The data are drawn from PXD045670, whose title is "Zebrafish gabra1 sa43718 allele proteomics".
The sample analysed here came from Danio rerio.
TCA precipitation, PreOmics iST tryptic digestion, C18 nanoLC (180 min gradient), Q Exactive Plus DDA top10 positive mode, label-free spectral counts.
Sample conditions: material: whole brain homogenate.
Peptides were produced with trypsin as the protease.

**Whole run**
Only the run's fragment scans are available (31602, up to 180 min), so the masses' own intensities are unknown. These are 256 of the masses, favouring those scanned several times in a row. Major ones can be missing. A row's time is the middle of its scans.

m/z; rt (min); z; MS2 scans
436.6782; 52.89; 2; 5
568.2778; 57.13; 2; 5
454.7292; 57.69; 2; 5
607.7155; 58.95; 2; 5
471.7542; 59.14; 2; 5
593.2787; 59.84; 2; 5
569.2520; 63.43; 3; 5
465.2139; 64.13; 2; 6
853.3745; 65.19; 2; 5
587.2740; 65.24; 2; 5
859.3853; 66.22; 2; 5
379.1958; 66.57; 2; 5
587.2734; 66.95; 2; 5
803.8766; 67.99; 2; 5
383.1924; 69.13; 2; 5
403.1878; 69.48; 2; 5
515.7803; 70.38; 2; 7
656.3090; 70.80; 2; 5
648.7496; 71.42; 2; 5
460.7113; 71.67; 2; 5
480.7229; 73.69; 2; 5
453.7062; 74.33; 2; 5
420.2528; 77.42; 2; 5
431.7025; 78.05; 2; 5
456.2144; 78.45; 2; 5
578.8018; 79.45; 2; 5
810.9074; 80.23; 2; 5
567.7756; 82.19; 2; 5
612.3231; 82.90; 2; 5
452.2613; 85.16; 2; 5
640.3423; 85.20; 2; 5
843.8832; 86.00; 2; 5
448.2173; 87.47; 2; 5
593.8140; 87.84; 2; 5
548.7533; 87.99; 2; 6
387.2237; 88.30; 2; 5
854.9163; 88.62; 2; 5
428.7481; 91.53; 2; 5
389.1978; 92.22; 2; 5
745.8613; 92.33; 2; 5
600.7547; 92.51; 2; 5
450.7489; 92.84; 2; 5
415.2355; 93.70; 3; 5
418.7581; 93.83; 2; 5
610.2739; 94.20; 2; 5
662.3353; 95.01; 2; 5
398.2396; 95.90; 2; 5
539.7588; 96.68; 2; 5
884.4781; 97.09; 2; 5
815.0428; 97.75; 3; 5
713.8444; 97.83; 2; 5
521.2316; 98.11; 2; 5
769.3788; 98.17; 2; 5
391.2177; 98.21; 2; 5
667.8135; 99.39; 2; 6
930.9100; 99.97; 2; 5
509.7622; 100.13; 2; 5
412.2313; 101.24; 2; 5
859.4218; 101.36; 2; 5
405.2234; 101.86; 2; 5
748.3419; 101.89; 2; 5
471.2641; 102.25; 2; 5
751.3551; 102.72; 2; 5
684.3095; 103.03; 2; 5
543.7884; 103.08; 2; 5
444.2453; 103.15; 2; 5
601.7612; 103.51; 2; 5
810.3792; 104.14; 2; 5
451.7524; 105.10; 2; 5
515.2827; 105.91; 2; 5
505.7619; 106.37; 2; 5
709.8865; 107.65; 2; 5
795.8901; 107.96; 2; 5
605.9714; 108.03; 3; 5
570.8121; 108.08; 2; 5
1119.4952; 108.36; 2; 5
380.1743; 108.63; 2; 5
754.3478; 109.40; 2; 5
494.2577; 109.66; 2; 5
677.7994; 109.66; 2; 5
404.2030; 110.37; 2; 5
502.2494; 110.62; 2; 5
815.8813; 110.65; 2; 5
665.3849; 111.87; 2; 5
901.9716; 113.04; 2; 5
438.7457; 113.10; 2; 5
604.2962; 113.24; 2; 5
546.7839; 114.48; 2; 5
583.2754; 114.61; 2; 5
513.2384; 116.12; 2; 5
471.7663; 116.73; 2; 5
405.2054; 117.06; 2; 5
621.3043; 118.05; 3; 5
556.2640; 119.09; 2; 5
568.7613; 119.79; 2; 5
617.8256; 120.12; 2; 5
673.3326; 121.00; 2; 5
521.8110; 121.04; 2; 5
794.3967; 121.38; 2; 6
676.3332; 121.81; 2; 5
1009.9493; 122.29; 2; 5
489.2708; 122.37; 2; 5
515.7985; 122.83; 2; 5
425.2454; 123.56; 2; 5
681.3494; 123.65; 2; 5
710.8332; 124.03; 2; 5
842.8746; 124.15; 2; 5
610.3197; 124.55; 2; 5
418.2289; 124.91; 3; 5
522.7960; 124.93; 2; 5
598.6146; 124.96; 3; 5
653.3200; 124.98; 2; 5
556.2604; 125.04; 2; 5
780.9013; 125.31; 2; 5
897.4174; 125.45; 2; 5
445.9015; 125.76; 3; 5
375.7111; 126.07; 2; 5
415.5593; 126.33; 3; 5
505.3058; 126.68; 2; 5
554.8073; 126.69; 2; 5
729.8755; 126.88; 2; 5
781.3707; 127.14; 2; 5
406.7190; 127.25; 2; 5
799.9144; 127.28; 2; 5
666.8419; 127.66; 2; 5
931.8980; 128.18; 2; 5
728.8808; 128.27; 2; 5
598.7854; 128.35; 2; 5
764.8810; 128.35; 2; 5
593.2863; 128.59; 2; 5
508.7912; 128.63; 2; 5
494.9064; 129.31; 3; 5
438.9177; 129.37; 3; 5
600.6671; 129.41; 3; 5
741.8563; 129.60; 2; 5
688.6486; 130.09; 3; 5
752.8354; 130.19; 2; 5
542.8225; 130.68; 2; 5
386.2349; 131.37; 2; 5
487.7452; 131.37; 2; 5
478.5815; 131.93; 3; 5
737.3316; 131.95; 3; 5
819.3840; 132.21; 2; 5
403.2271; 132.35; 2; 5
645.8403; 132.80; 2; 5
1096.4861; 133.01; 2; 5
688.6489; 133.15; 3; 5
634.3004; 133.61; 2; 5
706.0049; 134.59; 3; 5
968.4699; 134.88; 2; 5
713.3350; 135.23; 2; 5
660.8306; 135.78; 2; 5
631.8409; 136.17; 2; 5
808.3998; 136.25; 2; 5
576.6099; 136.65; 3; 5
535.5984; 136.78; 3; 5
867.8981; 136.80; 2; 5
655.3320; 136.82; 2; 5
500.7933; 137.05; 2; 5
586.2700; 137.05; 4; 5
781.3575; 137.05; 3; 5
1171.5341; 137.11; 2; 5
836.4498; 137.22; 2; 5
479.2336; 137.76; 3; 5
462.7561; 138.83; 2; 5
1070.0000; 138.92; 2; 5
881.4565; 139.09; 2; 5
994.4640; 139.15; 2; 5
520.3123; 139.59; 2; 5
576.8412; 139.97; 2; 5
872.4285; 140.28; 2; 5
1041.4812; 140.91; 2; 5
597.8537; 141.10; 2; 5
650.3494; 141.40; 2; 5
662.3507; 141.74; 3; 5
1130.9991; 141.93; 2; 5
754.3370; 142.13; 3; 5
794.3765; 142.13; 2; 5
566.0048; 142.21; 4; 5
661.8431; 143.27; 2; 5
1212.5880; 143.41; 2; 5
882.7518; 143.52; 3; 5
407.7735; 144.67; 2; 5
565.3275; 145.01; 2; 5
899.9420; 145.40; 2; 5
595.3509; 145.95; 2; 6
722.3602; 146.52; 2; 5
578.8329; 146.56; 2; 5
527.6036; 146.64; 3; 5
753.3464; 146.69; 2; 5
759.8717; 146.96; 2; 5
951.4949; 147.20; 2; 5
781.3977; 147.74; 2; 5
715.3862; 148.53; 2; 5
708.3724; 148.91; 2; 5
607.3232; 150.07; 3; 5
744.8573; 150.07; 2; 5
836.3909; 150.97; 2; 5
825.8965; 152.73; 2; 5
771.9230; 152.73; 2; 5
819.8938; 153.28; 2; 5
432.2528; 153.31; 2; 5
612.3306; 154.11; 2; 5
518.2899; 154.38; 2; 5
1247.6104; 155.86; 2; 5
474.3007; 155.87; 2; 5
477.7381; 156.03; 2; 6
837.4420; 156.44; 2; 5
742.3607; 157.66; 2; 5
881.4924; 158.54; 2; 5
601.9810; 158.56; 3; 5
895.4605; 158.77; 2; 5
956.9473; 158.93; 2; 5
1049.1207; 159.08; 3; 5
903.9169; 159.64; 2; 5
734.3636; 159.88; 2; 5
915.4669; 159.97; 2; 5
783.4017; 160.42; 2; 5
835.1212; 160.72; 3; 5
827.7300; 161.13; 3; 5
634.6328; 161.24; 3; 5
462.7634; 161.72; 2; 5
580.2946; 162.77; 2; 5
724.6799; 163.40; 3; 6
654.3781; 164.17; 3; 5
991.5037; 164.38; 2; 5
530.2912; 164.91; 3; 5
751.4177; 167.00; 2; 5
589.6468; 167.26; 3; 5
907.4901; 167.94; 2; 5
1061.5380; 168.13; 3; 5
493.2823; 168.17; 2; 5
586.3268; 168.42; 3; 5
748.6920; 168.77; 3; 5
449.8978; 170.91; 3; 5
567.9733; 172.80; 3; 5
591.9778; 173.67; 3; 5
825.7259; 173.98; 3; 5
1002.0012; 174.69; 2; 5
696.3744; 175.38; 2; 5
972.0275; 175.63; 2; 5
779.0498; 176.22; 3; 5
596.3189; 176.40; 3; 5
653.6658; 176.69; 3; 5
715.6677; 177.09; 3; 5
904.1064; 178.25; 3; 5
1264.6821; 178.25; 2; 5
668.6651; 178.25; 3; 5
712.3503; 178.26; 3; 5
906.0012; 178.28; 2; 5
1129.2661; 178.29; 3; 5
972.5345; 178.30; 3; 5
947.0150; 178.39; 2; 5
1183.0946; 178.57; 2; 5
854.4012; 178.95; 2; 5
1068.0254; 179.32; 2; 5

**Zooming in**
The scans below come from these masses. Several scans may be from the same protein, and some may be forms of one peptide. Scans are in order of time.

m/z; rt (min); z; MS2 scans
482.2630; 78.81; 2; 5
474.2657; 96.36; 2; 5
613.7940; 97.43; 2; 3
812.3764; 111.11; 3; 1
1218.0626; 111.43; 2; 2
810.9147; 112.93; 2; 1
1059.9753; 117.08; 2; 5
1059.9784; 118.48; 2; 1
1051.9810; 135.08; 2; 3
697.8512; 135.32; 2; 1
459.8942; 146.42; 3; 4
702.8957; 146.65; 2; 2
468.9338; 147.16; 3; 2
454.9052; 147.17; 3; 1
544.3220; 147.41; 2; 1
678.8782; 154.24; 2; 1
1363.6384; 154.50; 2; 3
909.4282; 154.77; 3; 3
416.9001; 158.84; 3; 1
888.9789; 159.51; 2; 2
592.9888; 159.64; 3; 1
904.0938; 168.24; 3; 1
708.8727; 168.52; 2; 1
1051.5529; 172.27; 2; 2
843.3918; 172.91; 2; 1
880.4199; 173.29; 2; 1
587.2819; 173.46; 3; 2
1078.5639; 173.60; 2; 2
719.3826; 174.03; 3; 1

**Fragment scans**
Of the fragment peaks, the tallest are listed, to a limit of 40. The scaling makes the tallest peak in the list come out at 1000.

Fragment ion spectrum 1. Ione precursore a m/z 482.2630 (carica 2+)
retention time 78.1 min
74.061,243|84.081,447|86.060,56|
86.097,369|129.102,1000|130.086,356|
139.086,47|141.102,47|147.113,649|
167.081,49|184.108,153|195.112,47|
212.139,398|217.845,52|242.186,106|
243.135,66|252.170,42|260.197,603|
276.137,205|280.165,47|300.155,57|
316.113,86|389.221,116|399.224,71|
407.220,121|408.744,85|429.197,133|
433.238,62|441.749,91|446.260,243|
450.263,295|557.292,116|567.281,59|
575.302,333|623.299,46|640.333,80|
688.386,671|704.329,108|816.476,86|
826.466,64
Assignments: 84.081 immonium K-NH3, 86.097 immonium L/I, 129.102 y_1-H2O, 130.086 y_1-NH3, 147.113 y_1, 212.139 b_2-CH4SO, 242.186 y_2-H2O, 243.135 internal LE, 260.197 y_2, 276.137 b_2, 300.155 internal LEG, 316.113 internal EGE, 389.221 b_3, 408.744 y_7^2, 429.197 internal LEGE, 446.260 y_4, 450.263 precursor-CH4SO^2, 557.292 y_5-H2O, 575.302 y_5, 640.333 b_6-CH4SO, 688.386 y_6, 704.329 b_6, 816.476 y_7
Candidate: M(ox)KLEGELK
Confidence in the match: almost certain, 99%
Protein: Keratin 4 (krt4, F1QK60) (or a close relative)

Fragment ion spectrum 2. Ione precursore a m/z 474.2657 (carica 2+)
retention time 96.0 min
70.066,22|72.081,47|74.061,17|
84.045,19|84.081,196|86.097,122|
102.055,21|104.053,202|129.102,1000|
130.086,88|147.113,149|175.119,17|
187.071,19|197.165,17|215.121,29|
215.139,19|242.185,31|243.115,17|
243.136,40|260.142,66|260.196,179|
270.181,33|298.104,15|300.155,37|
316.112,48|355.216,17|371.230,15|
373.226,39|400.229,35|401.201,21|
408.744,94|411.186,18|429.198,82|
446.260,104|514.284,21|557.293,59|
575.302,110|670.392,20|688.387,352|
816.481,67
Against scan 1, the neutral mass is about 15.99 Da lighter. Shared peaks include that scan's y_1, y_2, y_4, y_5, y_6, y_7 and y_7^2. Shifted by that mass: that scan's b_2 to 260.142, b_3 to 373.226.
Assignments: 84.045 immonium E-H2O, 84.081 immonium K-NH3, 86.097 immonium L/I, 102.055 immonium E, 104.053 immonium M, 129.102 y_1-H2O, 130.086 y_1-NH3, 147.113 y_1, 187.071 internal EG, 215.121 y_4-NH3^2, 215.139 internal LE-CO, 242.185 y_2-H2O, 243.115 b_2-NH3, 243.136 internal LE, 260.142 b_2, 260.196 y_2, 298.104 internal EGE-H2O, 300.155 internal LEG, 316.112 internal EGE, 355.216 b_3-H2O, 371.230 y_3-H2O, 373.226 b_3, 400.229 y_7-NH3^2, 408.744 y_7^2, 429.198 internal LEGE, 446.260 y_4, 557.293 y_5-H2O, 575.302 y_5, 688.387 y_6, 816.481 y_7
Candidate: MKLEGELK
Confidence in the match: almost certain, 99%
Protein: Keratin 4 (krt4, F1QK60) (or a close relative)

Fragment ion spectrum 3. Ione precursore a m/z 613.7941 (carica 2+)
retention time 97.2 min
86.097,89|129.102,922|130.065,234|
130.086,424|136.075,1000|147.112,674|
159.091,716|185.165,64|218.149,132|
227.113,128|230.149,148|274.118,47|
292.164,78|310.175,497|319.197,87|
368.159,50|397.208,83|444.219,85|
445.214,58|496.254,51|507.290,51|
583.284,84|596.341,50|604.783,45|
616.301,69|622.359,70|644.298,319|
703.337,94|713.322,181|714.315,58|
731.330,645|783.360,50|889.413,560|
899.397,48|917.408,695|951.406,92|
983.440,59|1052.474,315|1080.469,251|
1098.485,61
Assignments: 129.102 y_1-H2O, 130.086 y_1-NH3, 136.075 immonium Y, 147.112 y_1, 159.091 immonium W, 227.113 b_2-NH3, 274.118 internal SW, 292.164 y_2-H2O, 310.175 y_2, 444.219 b_4, 496.254 y_3, 583.284 y_4, 604.783 precursor-H2O^2, 616.301 a_6, 644.298 b_6, 703.337 a_7, 713.322 b_7-H2O, 731.330 b_7, 783.360 y_6, 889.413 a_8, 899.397 b_8-H2O, 917.408 b_8, 983.440 y_8, 1052.474 a_9, 1080.469 b_9
Candidate: SRAEAESWYK
Confidence in the match: almost certain, 99%
Protein: Keratin 4 (krt4, F1QK60) (or a close relative)

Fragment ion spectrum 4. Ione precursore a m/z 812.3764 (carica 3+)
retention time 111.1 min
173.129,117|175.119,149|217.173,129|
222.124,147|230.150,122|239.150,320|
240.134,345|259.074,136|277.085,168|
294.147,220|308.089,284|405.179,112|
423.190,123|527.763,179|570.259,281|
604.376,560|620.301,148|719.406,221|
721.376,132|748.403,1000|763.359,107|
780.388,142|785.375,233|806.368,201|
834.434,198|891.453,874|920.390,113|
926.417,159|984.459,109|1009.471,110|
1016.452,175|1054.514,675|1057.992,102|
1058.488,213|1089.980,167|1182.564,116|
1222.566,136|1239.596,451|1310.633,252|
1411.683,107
Assignments: 230.150 y_2-H2O, 239.150 b_2-H2O, 240.134 b_2-NH3, 259.074 internal EM(ox)-H2O, 277.085 internal EM(ox), 405.179 b_6^2, 527.763 y_9^2, 604.376 y_5, 620.301 y_11^2, 719.406 y_6, 806.368 precursor-H2O^3, 834.434 y_7, 891.453 y_8, 920.390 b_7-NH3, 1016.452 y_18^2, 1054.514 y_9, 1057.992 y_19-CH4SO^2, 1058.488 y_19-CH4SO^2 isotope, 1089.980 y_19^2, 1182.564 y_10, 1222.566 y_11-NH3, 1239.596 y_11, 1310.633 y_12, 1411.683 y_13
Candidate: QKFEEM(ox)QSTAGQYGDDLRSTK
Confidence in the match: almost certain, 99%
Protein: Keratin 4 (krt4, F1QK60) (or a close relative)

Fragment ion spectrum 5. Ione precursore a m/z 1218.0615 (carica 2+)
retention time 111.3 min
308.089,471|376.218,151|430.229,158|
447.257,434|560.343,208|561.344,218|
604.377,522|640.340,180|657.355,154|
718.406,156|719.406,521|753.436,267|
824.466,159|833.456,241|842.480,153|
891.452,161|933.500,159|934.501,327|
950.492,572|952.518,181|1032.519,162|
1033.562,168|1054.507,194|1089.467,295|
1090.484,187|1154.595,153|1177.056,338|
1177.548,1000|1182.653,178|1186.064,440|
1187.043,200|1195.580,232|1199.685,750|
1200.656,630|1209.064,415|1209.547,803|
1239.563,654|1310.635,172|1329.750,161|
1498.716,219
The same neutral mass as scan 4, in a different charge state and at about the same time. The peaks in common include that scan's y_5, y_6, y_8, y_9 and y_12.
Assignments: 604.377 y_5, 719.406 y_6, 891.452 y_8, 1054.507 y_9, 1186.064 precursor-CH4SO^2, 1209.064 precursor-H2O^2, 1209.547 precursor-NH3^2, 1310.635 y_12, 1498.716 y_14
Candidate: QKFEEM(ox)QSTAGQYGDDLRSTK
Confidence in the match: highly likely, 90%
Protein: Keratin 4 (krt4, F1QK60) (or a close relative)

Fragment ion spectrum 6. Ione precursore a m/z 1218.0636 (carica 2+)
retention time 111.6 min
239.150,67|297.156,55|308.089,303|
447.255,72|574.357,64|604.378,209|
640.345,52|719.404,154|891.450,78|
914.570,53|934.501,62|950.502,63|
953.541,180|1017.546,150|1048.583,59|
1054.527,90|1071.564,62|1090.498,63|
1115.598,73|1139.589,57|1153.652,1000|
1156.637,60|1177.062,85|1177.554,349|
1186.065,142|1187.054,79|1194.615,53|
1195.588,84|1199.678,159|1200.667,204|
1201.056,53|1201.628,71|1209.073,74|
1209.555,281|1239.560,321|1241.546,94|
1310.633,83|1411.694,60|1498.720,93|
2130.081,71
Same precursor as scan 5 and at about the same time. Recurring here: scan 5's y_5, y_6, y_8, y_9, y_12 and y_14.
Assignments: 239.150 b_2-H2O, 604.378 y_5, 719.404 y_6, 891.450 y_8, 1054.527 y_9, 1186.065 precursor-CH4SO^2, 1209.073 precursor-H2O^2, 1209.555 precursor-NH3^2, 1310.633 y_12, 1411.694 y_13, 1498.720 y_14
Candidate: QKFEEM(ox)QSTAGQYGDDLRSTK
Confidence in the match: highly likely, 90%
Protein: Keratin 4 (krt4, F1QK60) (or a close relative)

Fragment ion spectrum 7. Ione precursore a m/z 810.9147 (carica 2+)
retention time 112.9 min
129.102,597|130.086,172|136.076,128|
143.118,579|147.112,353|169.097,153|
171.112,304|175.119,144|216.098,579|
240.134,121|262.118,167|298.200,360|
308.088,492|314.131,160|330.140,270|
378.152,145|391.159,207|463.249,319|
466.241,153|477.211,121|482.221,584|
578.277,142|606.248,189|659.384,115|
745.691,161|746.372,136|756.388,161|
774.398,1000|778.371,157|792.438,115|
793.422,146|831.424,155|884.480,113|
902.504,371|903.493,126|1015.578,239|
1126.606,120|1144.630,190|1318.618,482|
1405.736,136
Assignments: 129.102 y_1-H2O, 130.086 y_1-NH3, 147.112 y_1, 216.098 b_2, 262.118 internal NF, 330.140 b_3, 391.159 internal NFE, 463.249 y_5, 477.211 b_4, 578.277 y_6, 606.248 b_5, 756.388 y_8-H2O, 774.398 y_8, 884.480 y_9-H2O, 902.504 y_9, 1015.578 y_10, 1126.606 y_11-H2O, 1144.630 y_11, 1405.736 y_13
Candidate: SQNFEIKPVDGTSAK
Confidence in the match: almost certain, 99%
Protein: Cadherin-17 precursor (cdh17, A0AB13A8W0)

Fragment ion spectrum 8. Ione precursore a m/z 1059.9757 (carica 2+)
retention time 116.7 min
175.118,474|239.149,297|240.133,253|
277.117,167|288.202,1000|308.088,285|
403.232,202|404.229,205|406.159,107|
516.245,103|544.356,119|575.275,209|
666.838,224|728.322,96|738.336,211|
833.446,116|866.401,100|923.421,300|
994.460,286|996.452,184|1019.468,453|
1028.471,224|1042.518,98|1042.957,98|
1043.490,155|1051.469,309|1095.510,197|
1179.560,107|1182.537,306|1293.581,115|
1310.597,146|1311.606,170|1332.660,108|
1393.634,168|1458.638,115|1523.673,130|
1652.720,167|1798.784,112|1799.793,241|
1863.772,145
Compared with scan 4, this peptide measures about 316.17 Da lighter. Shifted by that mass: scan 4's y_5 to 288.202 (y_2 here), y_6 to 403.232 (y_3 here), y_8 to 575.275 (y_5 here), y_9 to 738.336 (y_6 here), y_10 to 866.401 (y_7 here).
Assignments: 175.118 y_1, 239.149 b_2-H2O, 240.133 b_2-NH3, 277.117 internal FE, 288.202 y_2, 403.232 y_3, 404.229 b_3, 406.159 internal FEE, 516.245 b_4-NH3, 575.275 y_5, 738.336 y_6, 866.401 y_7, 923.421 y_8, 994.460 y_9, 1051.469 precursor-NH3^2, 1095.510 y_10, 1182.537 y_11, 1293.581 y_12-NH3, 1310.597 y_12, 1311.606 y_12 isotope, 1393.634 y_13-CH4SO, 1652.720 b_15-CH4SO, 1798.784 y_16-CH4SO
Candidate: QKFEEM(ox)QSTAGQYGDDLR
Confidence in the match: almost certain, 99%
Protein: Keratin 4 (krt4, F1QK60) (or a close relative)

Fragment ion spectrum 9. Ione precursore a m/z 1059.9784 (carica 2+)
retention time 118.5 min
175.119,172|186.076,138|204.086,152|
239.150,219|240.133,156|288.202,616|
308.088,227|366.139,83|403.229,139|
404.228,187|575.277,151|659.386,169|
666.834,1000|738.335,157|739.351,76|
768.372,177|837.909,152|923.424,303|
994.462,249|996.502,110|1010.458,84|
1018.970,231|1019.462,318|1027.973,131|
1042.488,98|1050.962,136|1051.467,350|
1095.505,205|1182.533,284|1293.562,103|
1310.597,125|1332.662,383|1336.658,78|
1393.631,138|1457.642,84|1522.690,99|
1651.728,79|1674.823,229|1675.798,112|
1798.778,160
The same precursor as scan 8, but 2 min later. Shared peaks include scan 8's y_3, y_5, y_6, y_8, y_9, y_10, y_11 and y_12.
Assignments: 175.119 y_1, 239.150 b_2-H2O, 240.133 b_2-NH3, 288.202 y_2, 403.229 y_3, 404.228 b_3, 575.277 y_5, 738.335 y_6, 923.424 y_8, 994.462 y_9, 1027.973 precursor-CH4SO^2, 1050.962 precursor-H2O^2, 1051.467 precursor-NH3^2, 1095.505 y_10, 1182.533 y_11, 1293.562 y_12-NH3, 1310.597 y_12, 1393.631 y_13-CH4SO, 1457.642 y_13, 1798.778 y_16-CH4SO
Candidate: QKFEEM(ox)QSTAGQYGDDLR
Confidence in the match: almost certain, 99%
Protein: Keratin 4 (krt4, F1QK60) (or a close relative)

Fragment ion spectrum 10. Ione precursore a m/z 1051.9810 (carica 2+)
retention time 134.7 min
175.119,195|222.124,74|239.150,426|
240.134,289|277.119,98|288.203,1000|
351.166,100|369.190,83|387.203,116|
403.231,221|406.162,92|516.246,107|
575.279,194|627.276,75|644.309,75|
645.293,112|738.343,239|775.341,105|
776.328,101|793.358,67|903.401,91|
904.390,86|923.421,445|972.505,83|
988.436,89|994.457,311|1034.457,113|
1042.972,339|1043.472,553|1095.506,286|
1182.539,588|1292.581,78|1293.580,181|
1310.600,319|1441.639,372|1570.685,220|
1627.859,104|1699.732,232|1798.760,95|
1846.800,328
Compared with scan 8, this peptide measures about 15.99 Da lighter. The peaks in common include that scan's y_3, y_5, y_6, y_8, y_9, y_10, y_11 and y_12.
Assignments: 175.119 y_1, 239.150 b_2-H2O, 240.134 b_2-NH3, 277.119 internal FE, 288.203 y_2, 387.203 b_3-NH3, 403.231 y_3, 406.162 internal FEE, 516.246 b_4-NH3, 575.279 y_5, 644.309 b_5-H2O, 645.293 b_5-NH3, 738.343 y_6, 775.341 b_6-H2O, 776.328 b_6-NH3, 793.358 b_6, 903.401 b_7-H2O, 904.390 b_7-NH3, 923.421 y_8, 994.457 y_9, 1042.972 precursor-H2O^2, 1043.472 precursor-NH3^2, 1095.506 y_10, 1182.539 y_11, 1292.581 y_12-H2O, 1293.580 y_12-NH3, 1310.600 y_12, 1441.639 y_13, 1570.685 y_14, 1699.732 y_15, 1846.800 y_16
Candidate: QKFEEMQSTAGQYGDDLR
Confidence in the match: almost certain, 99%
Protein: Keratin 4 (krt4, F1QK60) (or a close relative)

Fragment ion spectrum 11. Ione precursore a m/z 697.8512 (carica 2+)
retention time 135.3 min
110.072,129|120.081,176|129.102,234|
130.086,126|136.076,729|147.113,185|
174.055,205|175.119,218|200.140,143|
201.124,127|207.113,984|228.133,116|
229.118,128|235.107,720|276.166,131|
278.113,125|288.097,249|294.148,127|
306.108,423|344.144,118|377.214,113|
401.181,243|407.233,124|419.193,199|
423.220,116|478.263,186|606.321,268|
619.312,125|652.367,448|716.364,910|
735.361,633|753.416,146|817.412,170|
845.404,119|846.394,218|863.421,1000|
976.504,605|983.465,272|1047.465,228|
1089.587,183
Assignments: 175.119 y_1, 201.124 internal SL, 276.166 y_2, 278.113 a_2, 288.097 b_2-H2O, 306.108 b_2, 377.214 y_3, 401.181 b_3-H2O, 419.193 b_3, 478.263 y_4, 606.321 y_5, 735.361 y_6, 845.404 y_7-H2O, 846.394 y_7-NH3, 863.421 y_7, 976.504 y_8, 1089.587 y_9
Candidate: W(diox)SLLQEQTTTR
Confidence in the match: highly likely, 90%
Protein: Keratin 4 (krt4, F1QK60) (or a close relative)

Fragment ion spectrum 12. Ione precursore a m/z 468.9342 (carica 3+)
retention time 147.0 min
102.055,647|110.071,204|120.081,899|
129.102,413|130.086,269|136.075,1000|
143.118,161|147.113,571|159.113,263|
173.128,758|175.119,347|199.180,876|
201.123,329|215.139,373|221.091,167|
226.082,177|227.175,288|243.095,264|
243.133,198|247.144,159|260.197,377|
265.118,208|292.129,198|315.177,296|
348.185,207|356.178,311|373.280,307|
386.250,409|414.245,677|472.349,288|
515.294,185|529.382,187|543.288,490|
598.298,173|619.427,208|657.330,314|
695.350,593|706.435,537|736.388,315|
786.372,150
Assignments: 102.055 immonium E, 120.081 immonium F, 129.102 y_1-H2O, 130.086 y_1-NH3, 147.113 y_1, 260.197 y_2, 315.177 b_3, 373.280 y_3, 386.250 a_4, 414.245 b_4, 472.349 y_4, 515.294 a_5, 543.288 b_5, 657.330 b_6, 786.372 b_7
Candidate: RASVENEFVLLK
Confidence in the match: almost certain, 99%
Protein: Keratin 4 (krt4, F1QK60) (or a close relative)

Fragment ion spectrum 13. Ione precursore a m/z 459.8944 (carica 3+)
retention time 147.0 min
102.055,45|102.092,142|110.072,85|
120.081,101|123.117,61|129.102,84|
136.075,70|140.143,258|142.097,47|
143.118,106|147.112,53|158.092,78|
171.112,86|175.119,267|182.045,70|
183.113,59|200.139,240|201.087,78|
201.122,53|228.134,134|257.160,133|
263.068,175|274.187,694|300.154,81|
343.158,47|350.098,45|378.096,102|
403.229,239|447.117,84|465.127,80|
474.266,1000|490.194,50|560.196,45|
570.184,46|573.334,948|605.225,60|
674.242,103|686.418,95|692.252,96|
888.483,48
Assignments: 102.055 immonium E, 143.118 internal VA-CO, 158.092 y_1-NH3, 171.112 internal VA, 175.119 y_1, 183.113 internal SI-H2O, 200.139 a_2, 201.087 internal AE, 201.122 internal SI, 228.134 b_2, 257.160 y_2-NH3, 263.068 internal DM(ox), 274.187 y_2, 300.154 internal VAE, 343.158 b_3, 350.098 internal M(ox)DS, 378.096 internal DM(ox)D, 403.229 y_3, 465.127 internal DM(ox)DS, 474.266 y_4, 490.194 b_4, 573.334 y_5, 605.225 b_5, 674.242 b_6-H2O, 686.418 y_6, 692.252 b_6, 888.483 y_8
Candidate: NLDM(ox)DSIVAEVR
Confidence in the match: almost certain, 99%
Protein: Keratin 4 (krt4, F1QK60) (or a close relative)

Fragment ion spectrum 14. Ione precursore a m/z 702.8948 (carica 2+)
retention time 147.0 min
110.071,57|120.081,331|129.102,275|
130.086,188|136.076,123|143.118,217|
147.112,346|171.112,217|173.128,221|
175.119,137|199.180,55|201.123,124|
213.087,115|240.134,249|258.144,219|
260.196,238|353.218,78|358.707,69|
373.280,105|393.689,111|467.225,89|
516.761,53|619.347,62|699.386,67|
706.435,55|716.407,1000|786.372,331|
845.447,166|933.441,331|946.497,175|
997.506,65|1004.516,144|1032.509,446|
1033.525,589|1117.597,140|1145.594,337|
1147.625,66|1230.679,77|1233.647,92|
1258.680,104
Same neutral mass as scan 12, in a different charge state and at about the same time. The peaks in common include that scan's b_7, y_1, y_2 and y_3.
Assignments: 120.081 immonium F, 129.102 y_1-H2O, 130.086 y_1-NH3, 147.112 y_1, 240.134 internal ASV-H2O, 258.144 internal ASV, 260.196 y_2, 373.280 y_3, 393.689 b_7^2, 467.225 b_8^2, 516.761 b_9^2, 786.372 b_7, 933.441 b_8, 1004.516 a_9, 1032.509 b_9, 1117.597 a_10, 1145.594 b_10, 1230.679 y_11-H2O, 1258.680 b_11
Candidate: RASVENEFVLLK
Confidence in the match: highly likely, 90%
Protein: Keratin 4 (krt4, F1QK60) (or a close relative)

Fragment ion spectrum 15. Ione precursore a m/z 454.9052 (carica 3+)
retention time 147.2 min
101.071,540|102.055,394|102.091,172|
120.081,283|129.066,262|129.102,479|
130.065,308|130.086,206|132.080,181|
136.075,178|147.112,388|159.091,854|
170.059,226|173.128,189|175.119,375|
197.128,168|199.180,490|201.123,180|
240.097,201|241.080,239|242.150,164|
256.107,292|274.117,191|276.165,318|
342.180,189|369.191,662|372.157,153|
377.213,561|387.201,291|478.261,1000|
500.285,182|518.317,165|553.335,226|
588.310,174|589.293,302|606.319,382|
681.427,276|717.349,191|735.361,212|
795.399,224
Against scan 11, the neutral mass is about 31.99 Da lighter. Shared peaks include that scan's y_1, y_2, y_3, y_4, y_5 and y_6. Shifted by that mass: that scan's b_2 to 274.117, b_3 to 387.201.
Assignments: 101.071 immonium Q, 102.055 immonium E, 159.091 immonium W, 173.128 internal SL-CO, 175.119 y_1, 201.123 internal SL, 242.150 internal LQ, 256.107 b_2-H2O, 274.117 b_2, 276.165 y_2, 369.191 b_3-H2O, 377.213 y_3, 387.201 b_3, 478.261 y_4, 500.285 b_4, 588.310 y_5-H2O, 589.293 y_5-NH3, 606.319 y_5, 717.349 y_6-H2O, 735.361 y_6
Candidate: WSLLQEQTTTR
Confidence in the match: almost certain, 99%
Protein: Keratin 4 (krt4, F1QK60) (or a close relative)

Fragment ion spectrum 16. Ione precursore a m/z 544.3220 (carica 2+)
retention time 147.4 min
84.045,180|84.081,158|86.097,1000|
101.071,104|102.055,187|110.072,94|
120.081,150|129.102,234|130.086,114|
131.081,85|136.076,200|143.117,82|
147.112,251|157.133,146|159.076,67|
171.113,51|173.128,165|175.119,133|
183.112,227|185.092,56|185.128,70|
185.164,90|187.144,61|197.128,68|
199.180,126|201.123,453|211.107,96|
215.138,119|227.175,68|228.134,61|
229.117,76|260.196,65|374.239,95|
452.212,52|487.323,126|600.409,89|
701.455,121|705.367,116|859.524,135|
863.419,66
Assignments: 84.045 immonium E-H2O, 84.081 immonium K-NH3, 86.097 immonium L/I, 102.055 a_1, 129.102 y_1-H2O, 130.086 y_1-NH3, 131.081 internal GT-CO, 147.112 y_1, 159.076 internal GT, 187.144 internal TL-CO, 197.128 internal TL-H2O, 199.180 internal LL-CO, 201.123 a_2, 211.107 b_2-H2O, 215.138 internal TL, 227.175 internal LL, 228.134 internal LN, 229.117 b_2, 260.196 y_2, 374.239 y_3, 487.323 y_4, 600.409 y_5, 701.455 y_6, 859.524 y_8
Candidate: EVGTTLLNIK
Confidence in the match: almost certain, 99%
Protein: Cadherin-17 precursor (cdh17, A0AB13A8W0)

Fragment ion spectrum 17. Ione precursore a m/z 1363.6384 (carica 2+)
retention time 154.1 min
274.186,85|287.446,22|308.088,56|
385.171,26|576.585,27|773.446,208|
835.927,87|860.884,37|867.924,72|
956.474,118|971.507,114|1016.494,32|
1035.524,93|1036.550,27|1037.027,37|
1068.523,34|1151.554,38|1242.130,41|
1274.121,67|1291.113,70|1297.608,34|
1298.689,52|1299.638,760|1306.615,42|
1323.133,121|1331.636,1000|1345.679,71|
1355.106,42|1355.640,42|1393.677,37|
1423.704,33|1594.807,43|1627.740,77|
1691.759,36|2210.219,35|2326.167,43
Assignments: 274.186 y_2, 385.171 b_4-H2O, 773.446 y_7, 835.927 y_15-CH4SO^2, 867.924 y_15^2, 971.507 y_9-CH4SO, 1035.524 y_9, 1297.608 y_23-NH3^2, 1331.636 precursor-CH4SO^2, 1355.106 precursor-NH3^2, 1691.759 b_15
Candidate: DTSVVVEM(ox)DNSRNLDM(ox)DSIVAEVR
Confidence in the match: about even, 60%
Protein: Keratin 4 (krt4, F1QK60) (or a close relative), if the peptide is right

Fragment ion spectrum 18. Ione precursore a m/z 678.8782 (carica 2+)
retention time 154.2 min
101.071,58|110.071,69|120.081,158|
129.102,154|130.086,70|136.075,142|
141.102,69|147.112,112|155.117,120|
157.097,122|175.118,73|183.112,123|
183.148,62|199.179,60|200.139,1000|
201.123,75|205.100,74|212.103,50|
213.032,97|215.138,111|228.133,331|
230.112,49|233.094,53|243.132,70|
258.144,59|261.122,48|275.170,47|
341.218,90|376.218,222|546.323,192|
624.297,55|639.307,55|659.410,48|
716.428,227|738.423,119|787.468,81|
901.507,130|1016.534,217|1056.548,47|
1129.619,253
Assignments: 101.071 immonium Q, 129.102 y_1-H2O, 130.086 y_1-NH3, 147.112 y_1, 200.139 a_2, 212.103 internal TQ-H2O, 215.138 internal IT, 228.133 b_2, 230.112 internal TQ, 258.144 y_2-NH3, 275.170 y_2, 341.218 b_3, 376.218 y_3, 546.323 y_5, 624.297 b_6-NH3, 659.410 y_6, 716.428 y_7, 787.468 y_8, 901.507 y_9, 1016.534 y_10, 1129.619 y_11
Candidate: NILDNAGLGITQK
Confidence in the match: almost certain, 99%
Protein: Cadherin-17 precursor (cdh17, A0AB13A8W0)

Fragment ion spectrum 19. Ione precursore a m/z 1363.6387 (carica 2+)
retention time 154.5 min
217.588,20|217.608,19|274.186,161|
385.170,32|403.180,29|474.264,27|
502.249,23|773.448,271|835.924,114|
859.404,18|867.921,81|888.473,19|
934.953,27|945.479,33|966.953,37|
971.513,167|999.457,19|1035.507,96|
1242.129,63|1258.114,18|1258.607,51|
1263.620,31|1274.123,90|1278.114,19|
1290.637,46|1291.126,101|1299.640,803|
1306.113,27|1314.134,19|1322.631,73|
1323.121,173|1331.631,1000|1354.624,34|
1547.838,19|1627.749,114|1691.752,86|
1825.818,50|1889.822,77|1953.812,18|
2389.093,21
Against scan 13, the neutral mass is about 1348.60 Da heavier. Shared peaks include scan 13's y_2, y_4 and y_8. Moved by the same mass: scan 13's b_3 to 1691.752 (b_15 here), b_5 to 1953.812 (b_17 here).
Assignments: 274.186 y_2, 385.170 b_4-H2O, 403.180 b_4, 474.264 y_4, 502.249 b_5, 773.448 y_7, 835.924 y_15-CH4SO^2, 859.404 y_15-NH3^2, 867.921 y_15^2, 888.473 y_8, 971.513 y_9-CH4SO, 1035.507 y_9, 1263.620 y_11, 1274.123 y_23-CH4SO^2, 1306.113 y_23^2, 1331.631 precursor-CH4SO^2, 1354.624 precursor-H2O^2, 1627.749 b_15-CH4SO, 1691.752 b_15, 1953.812 b_17
Candidate: DTSVVVEM(ox)DNSRNLDM(ox)DSIVAEVR
Confidence in the match: highly likely, 90%
Protein: Keratin 4 (krt4, F1QK60) (or a close relative)

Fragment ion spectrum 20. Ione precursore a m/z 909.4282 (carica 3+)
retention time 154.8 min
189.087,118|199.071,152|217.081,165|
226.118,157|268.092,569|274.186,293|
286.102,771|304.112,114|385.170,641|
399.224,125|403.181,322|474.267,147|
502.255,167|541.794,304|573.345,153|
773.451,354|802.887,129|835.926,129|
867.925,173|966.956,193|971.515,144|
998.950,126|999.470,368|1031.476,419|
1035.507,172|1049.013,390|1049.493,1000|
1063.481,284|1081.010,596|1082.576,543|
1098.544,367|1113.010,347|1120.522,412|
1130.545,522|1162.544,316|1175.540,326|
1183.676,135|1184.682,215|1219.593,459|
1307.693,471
Same neutral mass as scan 19, in a different charge state and at about the same time. Shared peaks include that scan's b_4, b_5, y_2, y_4, y_7, y_9 and y_15^2.
Assignments: 189.087 a_2, 199.071 b_2-H2O, 217.081 b_2, 274.186 y_2, 286.102 b_3-H2O, 304.112 b_3, 385.170 b_4-H2O, 399.224 internal VAEV, 403.181 b_4, 474.267 y_4, 502.255 b_5, 573.345 y_5, 773.451 y_7, 835.926 y_15-CH4SO^2, 867.925 y_15^2, 966.956 y_17-CH4SO^2, 971.515 y_9-CH4SO, 998.950 y_17^2, 1031.476 y_18-CH4SO^2, 1035.507 y_9, 1063.481 y_18^2, 1081.010 y_19-CH4SO^2, 1113.010 y_19^2
Candidate: DTSVVVEM(ox)DNSRNLDM(ox)DSIVAEVR
Confidence in the match: almost certain, 99%
Protein: Keratin 4 (krt4, F1QK60) (or a close relative)

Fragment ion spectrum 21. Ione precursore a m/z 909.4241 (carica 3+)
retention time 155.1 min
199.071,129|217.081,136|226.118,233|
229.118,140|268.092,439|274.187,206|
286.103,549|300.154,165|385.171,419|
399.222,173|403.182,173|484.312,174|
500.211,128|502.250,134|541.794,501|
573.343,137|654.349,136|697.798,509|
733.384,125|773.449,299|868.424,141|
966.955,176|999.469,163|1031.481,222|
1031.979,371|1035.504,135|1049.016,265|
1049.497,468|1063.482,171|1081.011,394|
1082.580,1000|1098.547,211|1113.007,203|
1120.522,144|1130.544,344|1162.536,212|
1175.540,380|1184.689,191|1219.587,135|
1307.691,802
Same precursor as scan 20 and at about the same time. Shared peaks include that scan's b_4, b_5, y_2, y_5, y_7, y_9, y_18^2 and y_19^2.
Assignments: 199.071 b_2-H2O, 217.081 b_2, 274.187 y_2, 286.103 b_3-H2O, 300.154 internal VAE, 385.171 b_4-H2O, 399.222 internal VAEV, 403.182 b_4, 502.250 b_5, 573.343 y_5, 773.449 y_7, 1031.481 y_18-CH4SO^2, 1031.979 y_18-CH4SO^2 isotope, 1035.504 y_9, 1063.482 y_18^2, 1081.011 y_19-CH4SO^2, 1113.007 y_19^2, 1162.536 b_21^2
Candidate: DTSVVVEM(ox)DNSRNLDM(ox)DSIVAEVR
Confidence in the match: highly likely, 90%
Protein: Keratin 4 (krt4, F1QK60) (or a close relative)

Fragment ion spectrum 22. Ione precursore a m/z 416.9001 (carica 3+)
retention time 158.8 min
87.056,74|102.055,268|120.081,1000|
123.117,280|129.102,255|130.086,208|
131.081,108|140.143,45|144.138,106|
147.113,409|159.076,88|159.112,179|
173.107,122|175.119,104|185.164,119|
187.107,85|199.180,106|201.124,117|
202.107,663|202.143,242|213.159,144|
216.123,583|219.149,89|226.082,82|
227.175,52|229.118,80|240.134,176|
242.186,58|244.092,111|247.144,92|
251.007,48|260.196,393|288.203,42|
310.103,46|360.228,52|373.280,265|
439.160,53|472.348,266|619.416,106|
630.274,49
Relative to scan 14, this peptide measures about 156.10 Da lighter. Recurring here: scan 14's y_1, y_2 and y_3. Shifted by that mass: scan 14's b_7 to 630.274 (b_6 here).
Assignments: 87.056 immonium N, 102.055 immonium E, 120.081 immonium F, 129.102 y_1-H2O, 130.086 y_1-NH3, 131.081 a_2, 147.113 y_1, 159.076 b_2, 159.112 internal SV-CO, 185.164 internal VL-CO, 187.107 internal SV, 199.180 internal LL-CO, 201.124 internal VE-CO, 213.159 internal VL, 219.149 internal FV-CO, 226.082 internal EN-H2O, 227.175 internal LL, 229.118 internal VE, 240.134 b_3-H2O, 242.186 y_2-H2O, 244.092 internal EN, 247.144 internal FV, 260.196 y_2, 360.228 internal FVL, 373.280 y_3, 472.348 y_4, 619.416 y_5, 630.274 b_6
Candidate: ASVENEFVLLK
Confidence in the match: almost certain, 99%
Protein: Keratin 4 (krt4, F1QK60) (or a close relative)

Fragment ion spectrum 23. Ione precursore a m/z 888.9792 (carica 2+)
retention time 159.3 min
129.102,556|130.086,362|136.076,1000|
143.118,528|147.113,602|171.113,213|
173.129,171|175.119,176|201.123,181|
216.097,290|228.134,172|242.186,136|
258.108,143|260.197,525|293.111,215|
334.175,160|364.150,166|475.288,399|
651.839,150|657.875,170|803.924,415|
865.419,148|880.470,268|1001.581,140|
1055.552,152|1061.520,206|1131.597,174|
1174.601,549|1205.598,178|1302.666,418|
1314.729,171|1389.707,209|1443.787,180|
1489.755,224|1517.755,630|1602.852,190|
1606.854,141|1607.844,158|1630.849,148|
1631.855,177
Assignments: 129.102 y_1-H2O, 130.086 y_1-NH3, 136.076 immonium Y, 143.118 a_2, 147.113 y_1, 171.113 b_2, 216.097 internal QS, 242.186 y_2-H2O, 260.197 y_2, 293.111 internal YE, 334.175 b_3, 364.150 internal YEA, 475.288 y_4, 651.839 b_11^2, 657.875 y_11^2, 803.924 y_13^2, 880.470 precursor-NH3^2, 1001.581 y_8, 1061.520 b_9, 1174.601 b_10, 1302.666 b_11, 1314.729 y_11, 1389.707 b_12, 1443.787 y_12, 1489.755 a_13, 1517.755 b_13, 1602.852 a_14, 1606.854 y_13, 1607.844 y_13 isotope, 1630.849 b_14, 1631.855 b_14 isotope
Candidate: AVYEAELRELQSQIK
Confidence in the match: almost certain, 99%
Protein: Keratin 4 (krt4, F1QK60) (or a close relative)

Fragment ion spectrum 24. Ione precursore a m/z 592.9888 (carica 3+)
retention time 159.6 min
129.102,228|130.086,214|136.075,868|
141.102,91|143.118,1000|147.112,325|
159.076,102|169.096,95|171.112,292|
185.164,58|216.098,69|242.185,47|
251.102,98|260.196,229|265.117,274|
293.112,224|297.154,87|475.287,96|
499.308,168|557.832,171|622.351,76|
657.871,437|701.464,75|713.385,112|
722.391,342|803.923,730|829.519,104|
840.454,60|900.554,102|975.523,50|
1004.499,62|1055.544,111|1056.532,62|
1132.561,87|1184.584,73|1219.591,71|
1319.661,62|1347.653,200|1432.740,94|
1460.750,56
The same neutral mass as scan 23, in a different charge state and at about the same time. Recurring here: that scan's b_2, y_1, y_2, y_4, y_11^2 and y_13^2.
Assignments: 129.102 y_1-H2O, 130.086 y_1-NH3, 136.075 immonium Y, 143.118 a_2, 147.112 y_1, 171.112 b_2, 216.098 internal QS, 242.185 y_2-H2O, 260.196 y_2, 265.117 internal YE-CO, 293.112 internal YE, 475.287 y_4, 557.832 y_9^2, 622.351 y_10^2, 657.871 y_11^2, 713.385 y_12-H2O^2, 722.391 y_12^2, 803.923 y_13^2
Candidate: AVYEAELRELQSQIK
Confidence in the match: almost certain, 99%
Protein: Keratin 4 (krt4, F1QK60) (or a close relative)

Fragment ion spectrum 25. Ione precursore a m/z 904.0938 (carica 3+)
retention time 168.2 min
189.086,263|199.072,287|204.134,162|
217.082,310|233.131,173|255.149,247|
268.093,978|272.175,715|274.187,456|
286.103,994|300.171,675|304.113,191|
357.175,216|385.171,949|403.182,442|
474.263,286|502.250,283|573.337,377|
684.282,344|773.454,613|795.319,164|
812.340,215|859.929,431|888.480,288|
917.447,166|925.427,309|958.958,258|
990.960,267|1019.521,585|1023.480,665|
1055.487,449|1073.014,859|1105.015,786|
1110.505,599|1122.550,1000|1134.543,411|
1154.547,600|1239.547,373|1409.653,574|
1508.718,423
Relative to scan 21, the neutral mass is about 15.99 Da lighter. The peaks in common include scan 21's b_2, b_4, b_5, y_2, y_5 and y_7. Moved by the same mass, divided by the ion's charge: that scan's y_9 to 1019.521, y_18^2 to 1055.487, y_19^2 to 1105.015.
Assignments: 189.086 a_2, 199.072 b_2-H2O, 217.082 b_2, 274.187 y_2, 286.103 b_3-H2O, 304.113 b_3, 385.171 b_4-H2O, 403.182 b_4, 474.263 y_4, 502.250 b_5, 573.337 y_5, 773.454 y_7, 859.929 y_15^2, 888.480 y_8, 917.447 y_16^2, 958.958 y_17-CH4SO^2, 990.960 y_17^2, 1019.521 y_9, 1023.480 y_18-CH4SO^2, 1055.487 y_18^2, 1073.014 y_19-CH4SO^2, 1105.015 y_19^2, 1110.505 b_20-NH3^2, 1134.543 y_10
Candidate: DTSVVVEM(ox)DNSRNLDMDSIVAEVR
Confidence in the match: almost certain, 99%
Protein: Keratin 4 (krt4, F1QK60) (or a close relative)
Probable second peptide in the scan: WLVGLEGQIQSDDYGK [z=2] - 204.134 y_2, 300.171 b_2, 684.282 y_6, 812.340 y_7, 925.427 y_8, 1239.547 y_11, 1409.653 y_13, 1508.718 y_14

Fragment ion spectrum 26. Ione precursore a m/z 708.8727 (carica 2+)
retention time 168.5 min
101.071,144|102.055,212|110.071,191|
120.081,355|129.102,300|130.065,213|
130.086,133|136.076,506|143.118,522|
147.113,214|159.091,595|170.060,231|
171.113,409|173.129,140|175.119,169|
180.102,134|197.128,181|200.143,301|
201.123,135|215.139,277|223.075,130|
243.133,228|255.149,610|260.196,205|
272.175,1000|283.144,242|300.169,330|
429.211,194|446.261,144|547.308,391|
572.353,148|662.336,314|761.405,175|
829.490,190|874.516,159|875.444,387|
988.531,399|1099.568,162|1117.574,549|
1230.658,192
Assignments: 102.055 immonium E, 129.102 y_1-H2O, 130.086 y_1-NH3, 147.113 y_1, 159.091 immonium W, 215.139 internal LE-CO, 243.133 internal LE, 260.196 y_2, 272.175 a_2, 300.169 b_2, 429.211 b_3, 446.261 y_4, 547.308 y_5, 662.336 y_6, 761.405 y_7, 875.444 y_8, 988.531 y_9, 1099.568 y_10-H2O, 1117.574 y_10, 1230.658 y_11
Candidate: WLELNVDTGELK
Confidence in the match: almost certain, 99%
Protein: Cadherin-17 precursor (cdh17, A0AB13A8W0)

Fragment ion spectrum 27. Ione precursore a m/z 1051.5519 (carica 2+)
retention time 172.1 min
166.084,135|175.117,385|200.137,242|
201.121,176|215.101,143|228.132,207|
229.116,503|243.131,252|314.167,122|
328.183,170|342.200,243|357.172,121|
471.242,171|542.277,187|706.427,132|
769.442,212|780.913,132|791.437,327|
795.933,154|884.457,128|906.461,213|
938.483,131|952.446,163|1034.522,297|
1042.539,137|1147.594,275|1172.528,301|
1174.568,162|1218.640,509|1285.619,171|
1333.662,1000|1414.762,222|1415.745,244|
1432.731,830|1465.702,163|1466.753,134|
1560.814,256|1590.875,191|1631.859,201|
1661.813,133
Assignments: 175.117 y_1, 200.137 internal AK, 201.121 a_2, 215.101 internal VD, 228.132 internal IN, 229.116 b_2, 243.131 internal EL, 314.167 internal LEA, 342.200 b_3, 357.172 internal LQD, 471.242 b_4, 542.277 b_5, 769.442 b_7, 780.913 y_13^2, 791.437 y_6, 884.457 b_8, 906.461 y_7, 938.483 b_9-NH3, 1034.522 y_8, 1042.539 precursor-H2O^2, 1147.594 y_9, 1218.640 y_10, 1333.662 y_11, 1432.731 y_12, 1560.814 y_13, 1631.859 y_14
Candidate: VELEAKVDALQDEINFLR
Confidence in the match: highly likely, 90%
Protein: Keratin 4 (krt4, F1QK60) (or a close relative)

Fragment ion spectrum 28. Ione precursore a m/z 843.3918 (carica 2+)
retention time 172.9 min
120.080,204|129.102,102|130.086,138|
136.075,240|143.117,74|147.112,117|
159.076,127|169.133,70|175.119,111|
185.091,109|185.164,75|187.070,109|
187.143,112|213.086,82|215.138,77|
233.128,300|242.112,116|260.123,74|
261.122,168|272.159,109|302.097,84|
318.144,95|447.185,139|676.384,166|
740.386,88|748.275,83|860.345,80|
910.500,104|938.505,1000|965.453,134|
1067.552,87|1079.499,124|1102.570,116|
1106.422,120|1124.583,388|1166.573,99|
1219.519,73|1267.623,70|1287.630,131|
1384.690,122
Assignments: 120.080 immonium F, 136.075 immonium Y, 159.076 a_2, 175.119 y_1, 185.091 internal DP-CO, 187.070 b_2, 213.086 internal DP, 233.128 internal PY-CO, 261.122 internal PY, 272.159 internal AIS, 302.097 b_3, 318.144 internal PYG, 447.185 internal ADPY, 748.275 b_7, 938.505 y_8, 1067.552 y_9, 1287.630 y_11, 1384.690 y_12
Candidate: DADPYGEPFTFAISR
Confidence in the match: almost certain, 99%
Protein: Cadherin-17 precursor (cdh17, A0AB13A8W0)

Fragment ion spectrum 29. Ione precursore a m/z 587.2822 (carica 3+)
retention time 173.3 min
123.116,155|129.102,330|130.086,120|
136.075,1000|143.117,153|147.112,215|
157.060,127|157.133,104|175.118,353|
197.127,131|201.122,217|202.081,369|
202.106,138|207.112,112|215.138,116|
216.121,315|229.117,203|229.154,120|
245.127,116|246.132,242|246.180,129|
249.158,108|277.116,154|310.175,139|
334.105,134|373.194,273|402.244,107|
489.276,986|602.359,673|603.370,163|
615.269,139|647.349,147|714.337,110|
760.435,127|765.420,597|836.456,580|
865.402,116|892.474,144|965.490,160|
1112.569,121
Assignments: 136.075 immonium Y, 175.118 y_1, 201.122 internal IS, 202.081 b_2, 229.117 internal ID, 277.116 internal FE, 334.105 internal DAM(ox), 402.244 y_3, 489.276 y_4, 602.359 y_5, 714.337 y_12-H2O^2, 765.420 y_6, 836.456 y_7, 965.490 y_8, 1112.569 y_9
Candidate: SNIDAM(ox)FEAYISNLR
Confidence in the match: almost certain, 99%
Protein: Keratin 4 (krt4, F1QK60) (or a close relative)

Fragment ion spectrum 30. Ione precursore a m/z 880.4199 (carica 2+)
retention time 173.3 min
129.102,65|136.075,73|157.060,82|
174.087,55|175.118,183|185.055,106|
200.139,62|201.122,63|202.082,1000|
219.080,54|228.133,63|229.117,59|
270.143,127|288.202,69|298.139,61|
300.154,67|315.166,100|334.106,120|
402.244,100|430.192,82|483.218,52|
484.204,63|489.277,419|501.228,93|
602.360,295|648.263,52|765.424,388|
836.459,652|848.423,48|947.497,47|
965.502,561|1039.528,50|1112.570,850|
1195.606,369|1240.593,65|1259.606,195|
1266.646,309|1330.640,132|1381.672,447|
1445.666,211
The same neutral mass as scan 29, at another charge and at about the same time. The peaks in common include scan 29's y_1, y_3, y_4, y_5, y_6, y_7, y_8 and y_9.
Assignments: 136.075 immonium Y, 174.087 a_2, 175.118 y_1, 185.055 b_2-NH3, 200.139 internal NI-CO, 201.122 internal IS, 202.082 b_2, 219.080 internal AM(ox), 228.133 internal NI, 229.117 internal ID, 288.202 y_2, 298.139 b_3-NH3, 300.154 internal IDA, 315.166 b_3, 334.106 internal DAM(ox), 402.244 y_3, 430.192 b_4, 483.218 b_5-H2O, 484.204 b_5-NH3, 489.277 y_4, 501.228 b_5, 602.360 y_5, 648.263 b_6, 765.424 y_6, 836.459 y_7, 848.423 precursor-CH4SO^2, 947.497 y_8-H2O, 965.502 y_8, 1112.570 y_9, 1195.606 y_10-CH4SO, 1259.606 y_10, 1266.646 y_11-CH4SO, 1330.640 y_11, 1381.672 y_12-CH4SO, 1445.666 y_12
Candidate: SNIDAM(ox)FEAYISNLR
Confidence in the match: almost certain, 99%
Protein: Keratin 4 (krt4, F1QK60) (or a close relative)

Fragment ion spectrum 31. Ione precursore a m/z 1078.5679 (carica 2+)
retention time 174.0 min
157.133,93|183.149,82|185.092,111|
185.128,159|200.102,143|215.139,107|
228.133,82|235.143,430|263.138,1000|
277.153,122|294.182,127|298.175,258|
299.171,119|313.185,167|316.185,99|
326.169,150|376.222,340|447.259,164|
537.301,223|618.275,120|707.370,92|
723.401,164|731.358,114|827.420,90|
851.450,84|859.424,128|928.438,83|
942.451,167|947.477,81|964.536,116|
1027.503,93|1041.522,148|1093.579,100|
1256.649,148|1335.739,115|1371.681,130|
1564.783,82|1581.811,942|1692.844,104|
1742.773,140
Assignments: 157.133 internal IA-CO, 185.128 internal IA, 200.102 internal AQ, 228.133 internal NL, 235.143 a_2, 263.138 b_2, 277.153 internal YI, 313.185 internal IAQ, 326.169 internal PLD, 376.222 b_3, 447.259 b_4, 537.301 y_4, 618.275 internal PLDYE, 723.401 y_6, 731.358 internal PLDYEL, 964.536 y_8, 1093.579 y_9, 1256.649 y_10, 1371.681 y_11, 1564.783 y_13-NH3, 1581.811 y_13, 1692.844 y_14-NH3
Candidate: VYIAQPLDYELQSVYNLK
Confidence in the match: almost certain, 99%
Protein: Cadherin-17 precursor (cdh17, A0AB13A8W0)

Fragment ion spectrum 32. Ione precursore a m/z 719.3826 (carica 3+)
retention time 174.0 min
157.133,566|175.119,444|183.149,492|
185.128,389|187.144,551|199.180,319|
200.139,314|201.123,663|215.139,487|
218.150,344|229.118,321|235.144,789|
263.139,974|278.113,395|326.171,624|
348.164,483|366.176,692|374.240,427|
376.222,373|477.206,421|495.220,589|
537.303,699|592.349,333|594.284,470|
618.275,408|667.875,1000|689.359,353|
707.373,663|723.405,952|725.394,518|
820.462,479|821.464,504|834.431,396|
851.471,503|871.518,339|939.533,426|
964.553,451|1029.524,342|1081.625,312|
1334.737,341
The same neutral mass as scan 31, at another charge and at about the same time. The peaks in common include that scan's b_2, b_3, y_4, y_6 and y_8.
Assignments: 235.144 a_2, 263.139 b_2, 326.171 internal PLD, 374.240 y_3, 376.222 b_3, 537.303 y_4, 618.275 internal PLDYE, 723.405 y_6, 834.431 y_7-NH3, 851.471 y_7, 964.553 y_8
Candidate: VYIAQPLDYELQSVYNLK
Confidence in the match: highly likely, 90%
Protein: Cadherin-17 precursor (cdh17, A0AB13A8W0)
Probable second peptide in the scan: EVHEVLLPGLQTLHDALAAK [z=3] - 218.150 y_2, 229.118 b_2, 366.176 b_3, 495.220 b_4, 707.373 b_6, 725.394 y_7, 820.462 b_7, 939.533 y_9, 1334.737 y_13

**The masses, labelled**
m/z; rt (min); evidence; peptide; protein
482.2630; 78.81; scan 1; M(ox)KLEGELK; krt4 (or a close relative)
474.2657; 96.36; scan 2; MKLEGELK; krt4 (or a close relative)
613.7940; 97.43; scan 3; SRAEAESWYK; krt4 (or a close relative)
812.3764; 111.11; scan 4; QKFEEM(ox)QSTAGQYGDDLRSTK; krt4 (or a close relative)
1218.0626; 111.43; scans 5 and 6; QKFEEM(ox)QSTAGQYGDDLRSTK; krt4 (or a close relative)
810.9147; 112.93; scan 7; SQNFEIKPVDGTSAK; cdh17
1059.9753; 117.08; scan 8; QKFEEM(ox)QSTAGQYGDDLR; krt4 (or a close relative)
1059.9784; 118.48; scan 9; QKFEEM(ox)QSTAGQYGDDLR; krt4 (or a close relative)
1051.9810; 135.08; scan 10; QKFEEMQSTAGQYGDDLR; krt4 (or a close relative)
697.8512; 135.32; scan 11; W(diox)SLLQEQTTTR; krt4 (or a close relative)
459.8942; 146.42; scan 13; NLDM(ox)DSIVAEVR; krt4 (or a close relative)
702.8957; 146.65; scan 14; RASVENEFVLLK; krt4 (or a close relative)
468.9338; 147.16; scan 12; RASVENEFVLLK; krt4 (or a close relative)
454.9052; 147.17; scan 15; WSLLQEQTTTR; krt4 (or a close relative)
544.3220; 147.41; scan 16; EVGTTLLNIK; cdh17
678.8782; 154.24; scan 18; NILDNAGLGITQK; cdh17
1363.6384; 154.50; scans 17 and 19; DTSVVVEM(ox)DNSRNLDM(ox)DSIVAEVR; krt4 (or a close relative)
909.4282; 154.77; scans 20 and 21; DTSVVVEM(ox)DNSRNLDM(ox)DSIVAEVR; krt4 (or a close relative)
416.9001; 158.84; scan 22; ASVENEFVLLK; krt4 (or a close relative)
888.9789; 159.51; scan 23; AVYEAELRELQSQIK; krt4 (or a close relative)
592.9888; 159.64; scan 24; AVYEAELRELQSQIK; krt4 (or a close relative)
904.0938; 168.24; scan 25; DTSVVVEM(ox)DNSRNLDMDSIVAEVR; krt4 (or a close relative)
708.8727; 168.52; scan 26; WLELNVDTGELK; cdh17
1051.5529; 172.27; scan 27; VELEAKVDALQDEINFLR; krt4 (or a close relative)
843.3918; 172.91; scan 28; DADPYGEPFTFAISR; cdh17
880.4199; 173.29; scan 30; SNIDAM(ox)FEAYISNLR; krt4 (or a close relative)
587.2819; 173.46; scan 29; SNIDAM(ox)FEAYISNLR; krt4 (or a close relative)
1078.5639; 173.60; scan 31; VYIAQPLDYELQSVYNLK; cdh17
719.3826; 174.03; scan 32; VYIAQPLDYELQSVYNLK; cdh17

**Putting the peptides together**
- Scans 1, 2, 3, 4, 5, 6, 8, 9, 10, 11, 12, 13, 14, 15, 19, 20, 21, 22, 23, 24, 25, 27, 29 and 30: 12 peptides of Keratin 4 (krt4, F1QK60). These scans cover residues 146-171, 182-189, 209-220, 231-287 and 297-327 of its 497 residues. Scan 17 may belong here too.
- Scans 7, 16, 18, 26, 28, 31 and 32: 6 peptides of Cadherin-17 precursor (cdh17, A0AB13A8W0). These scans cover residues 512-521, 561-578, 657-668, 738-752, 754-768 and 786-798 of its 868 residues.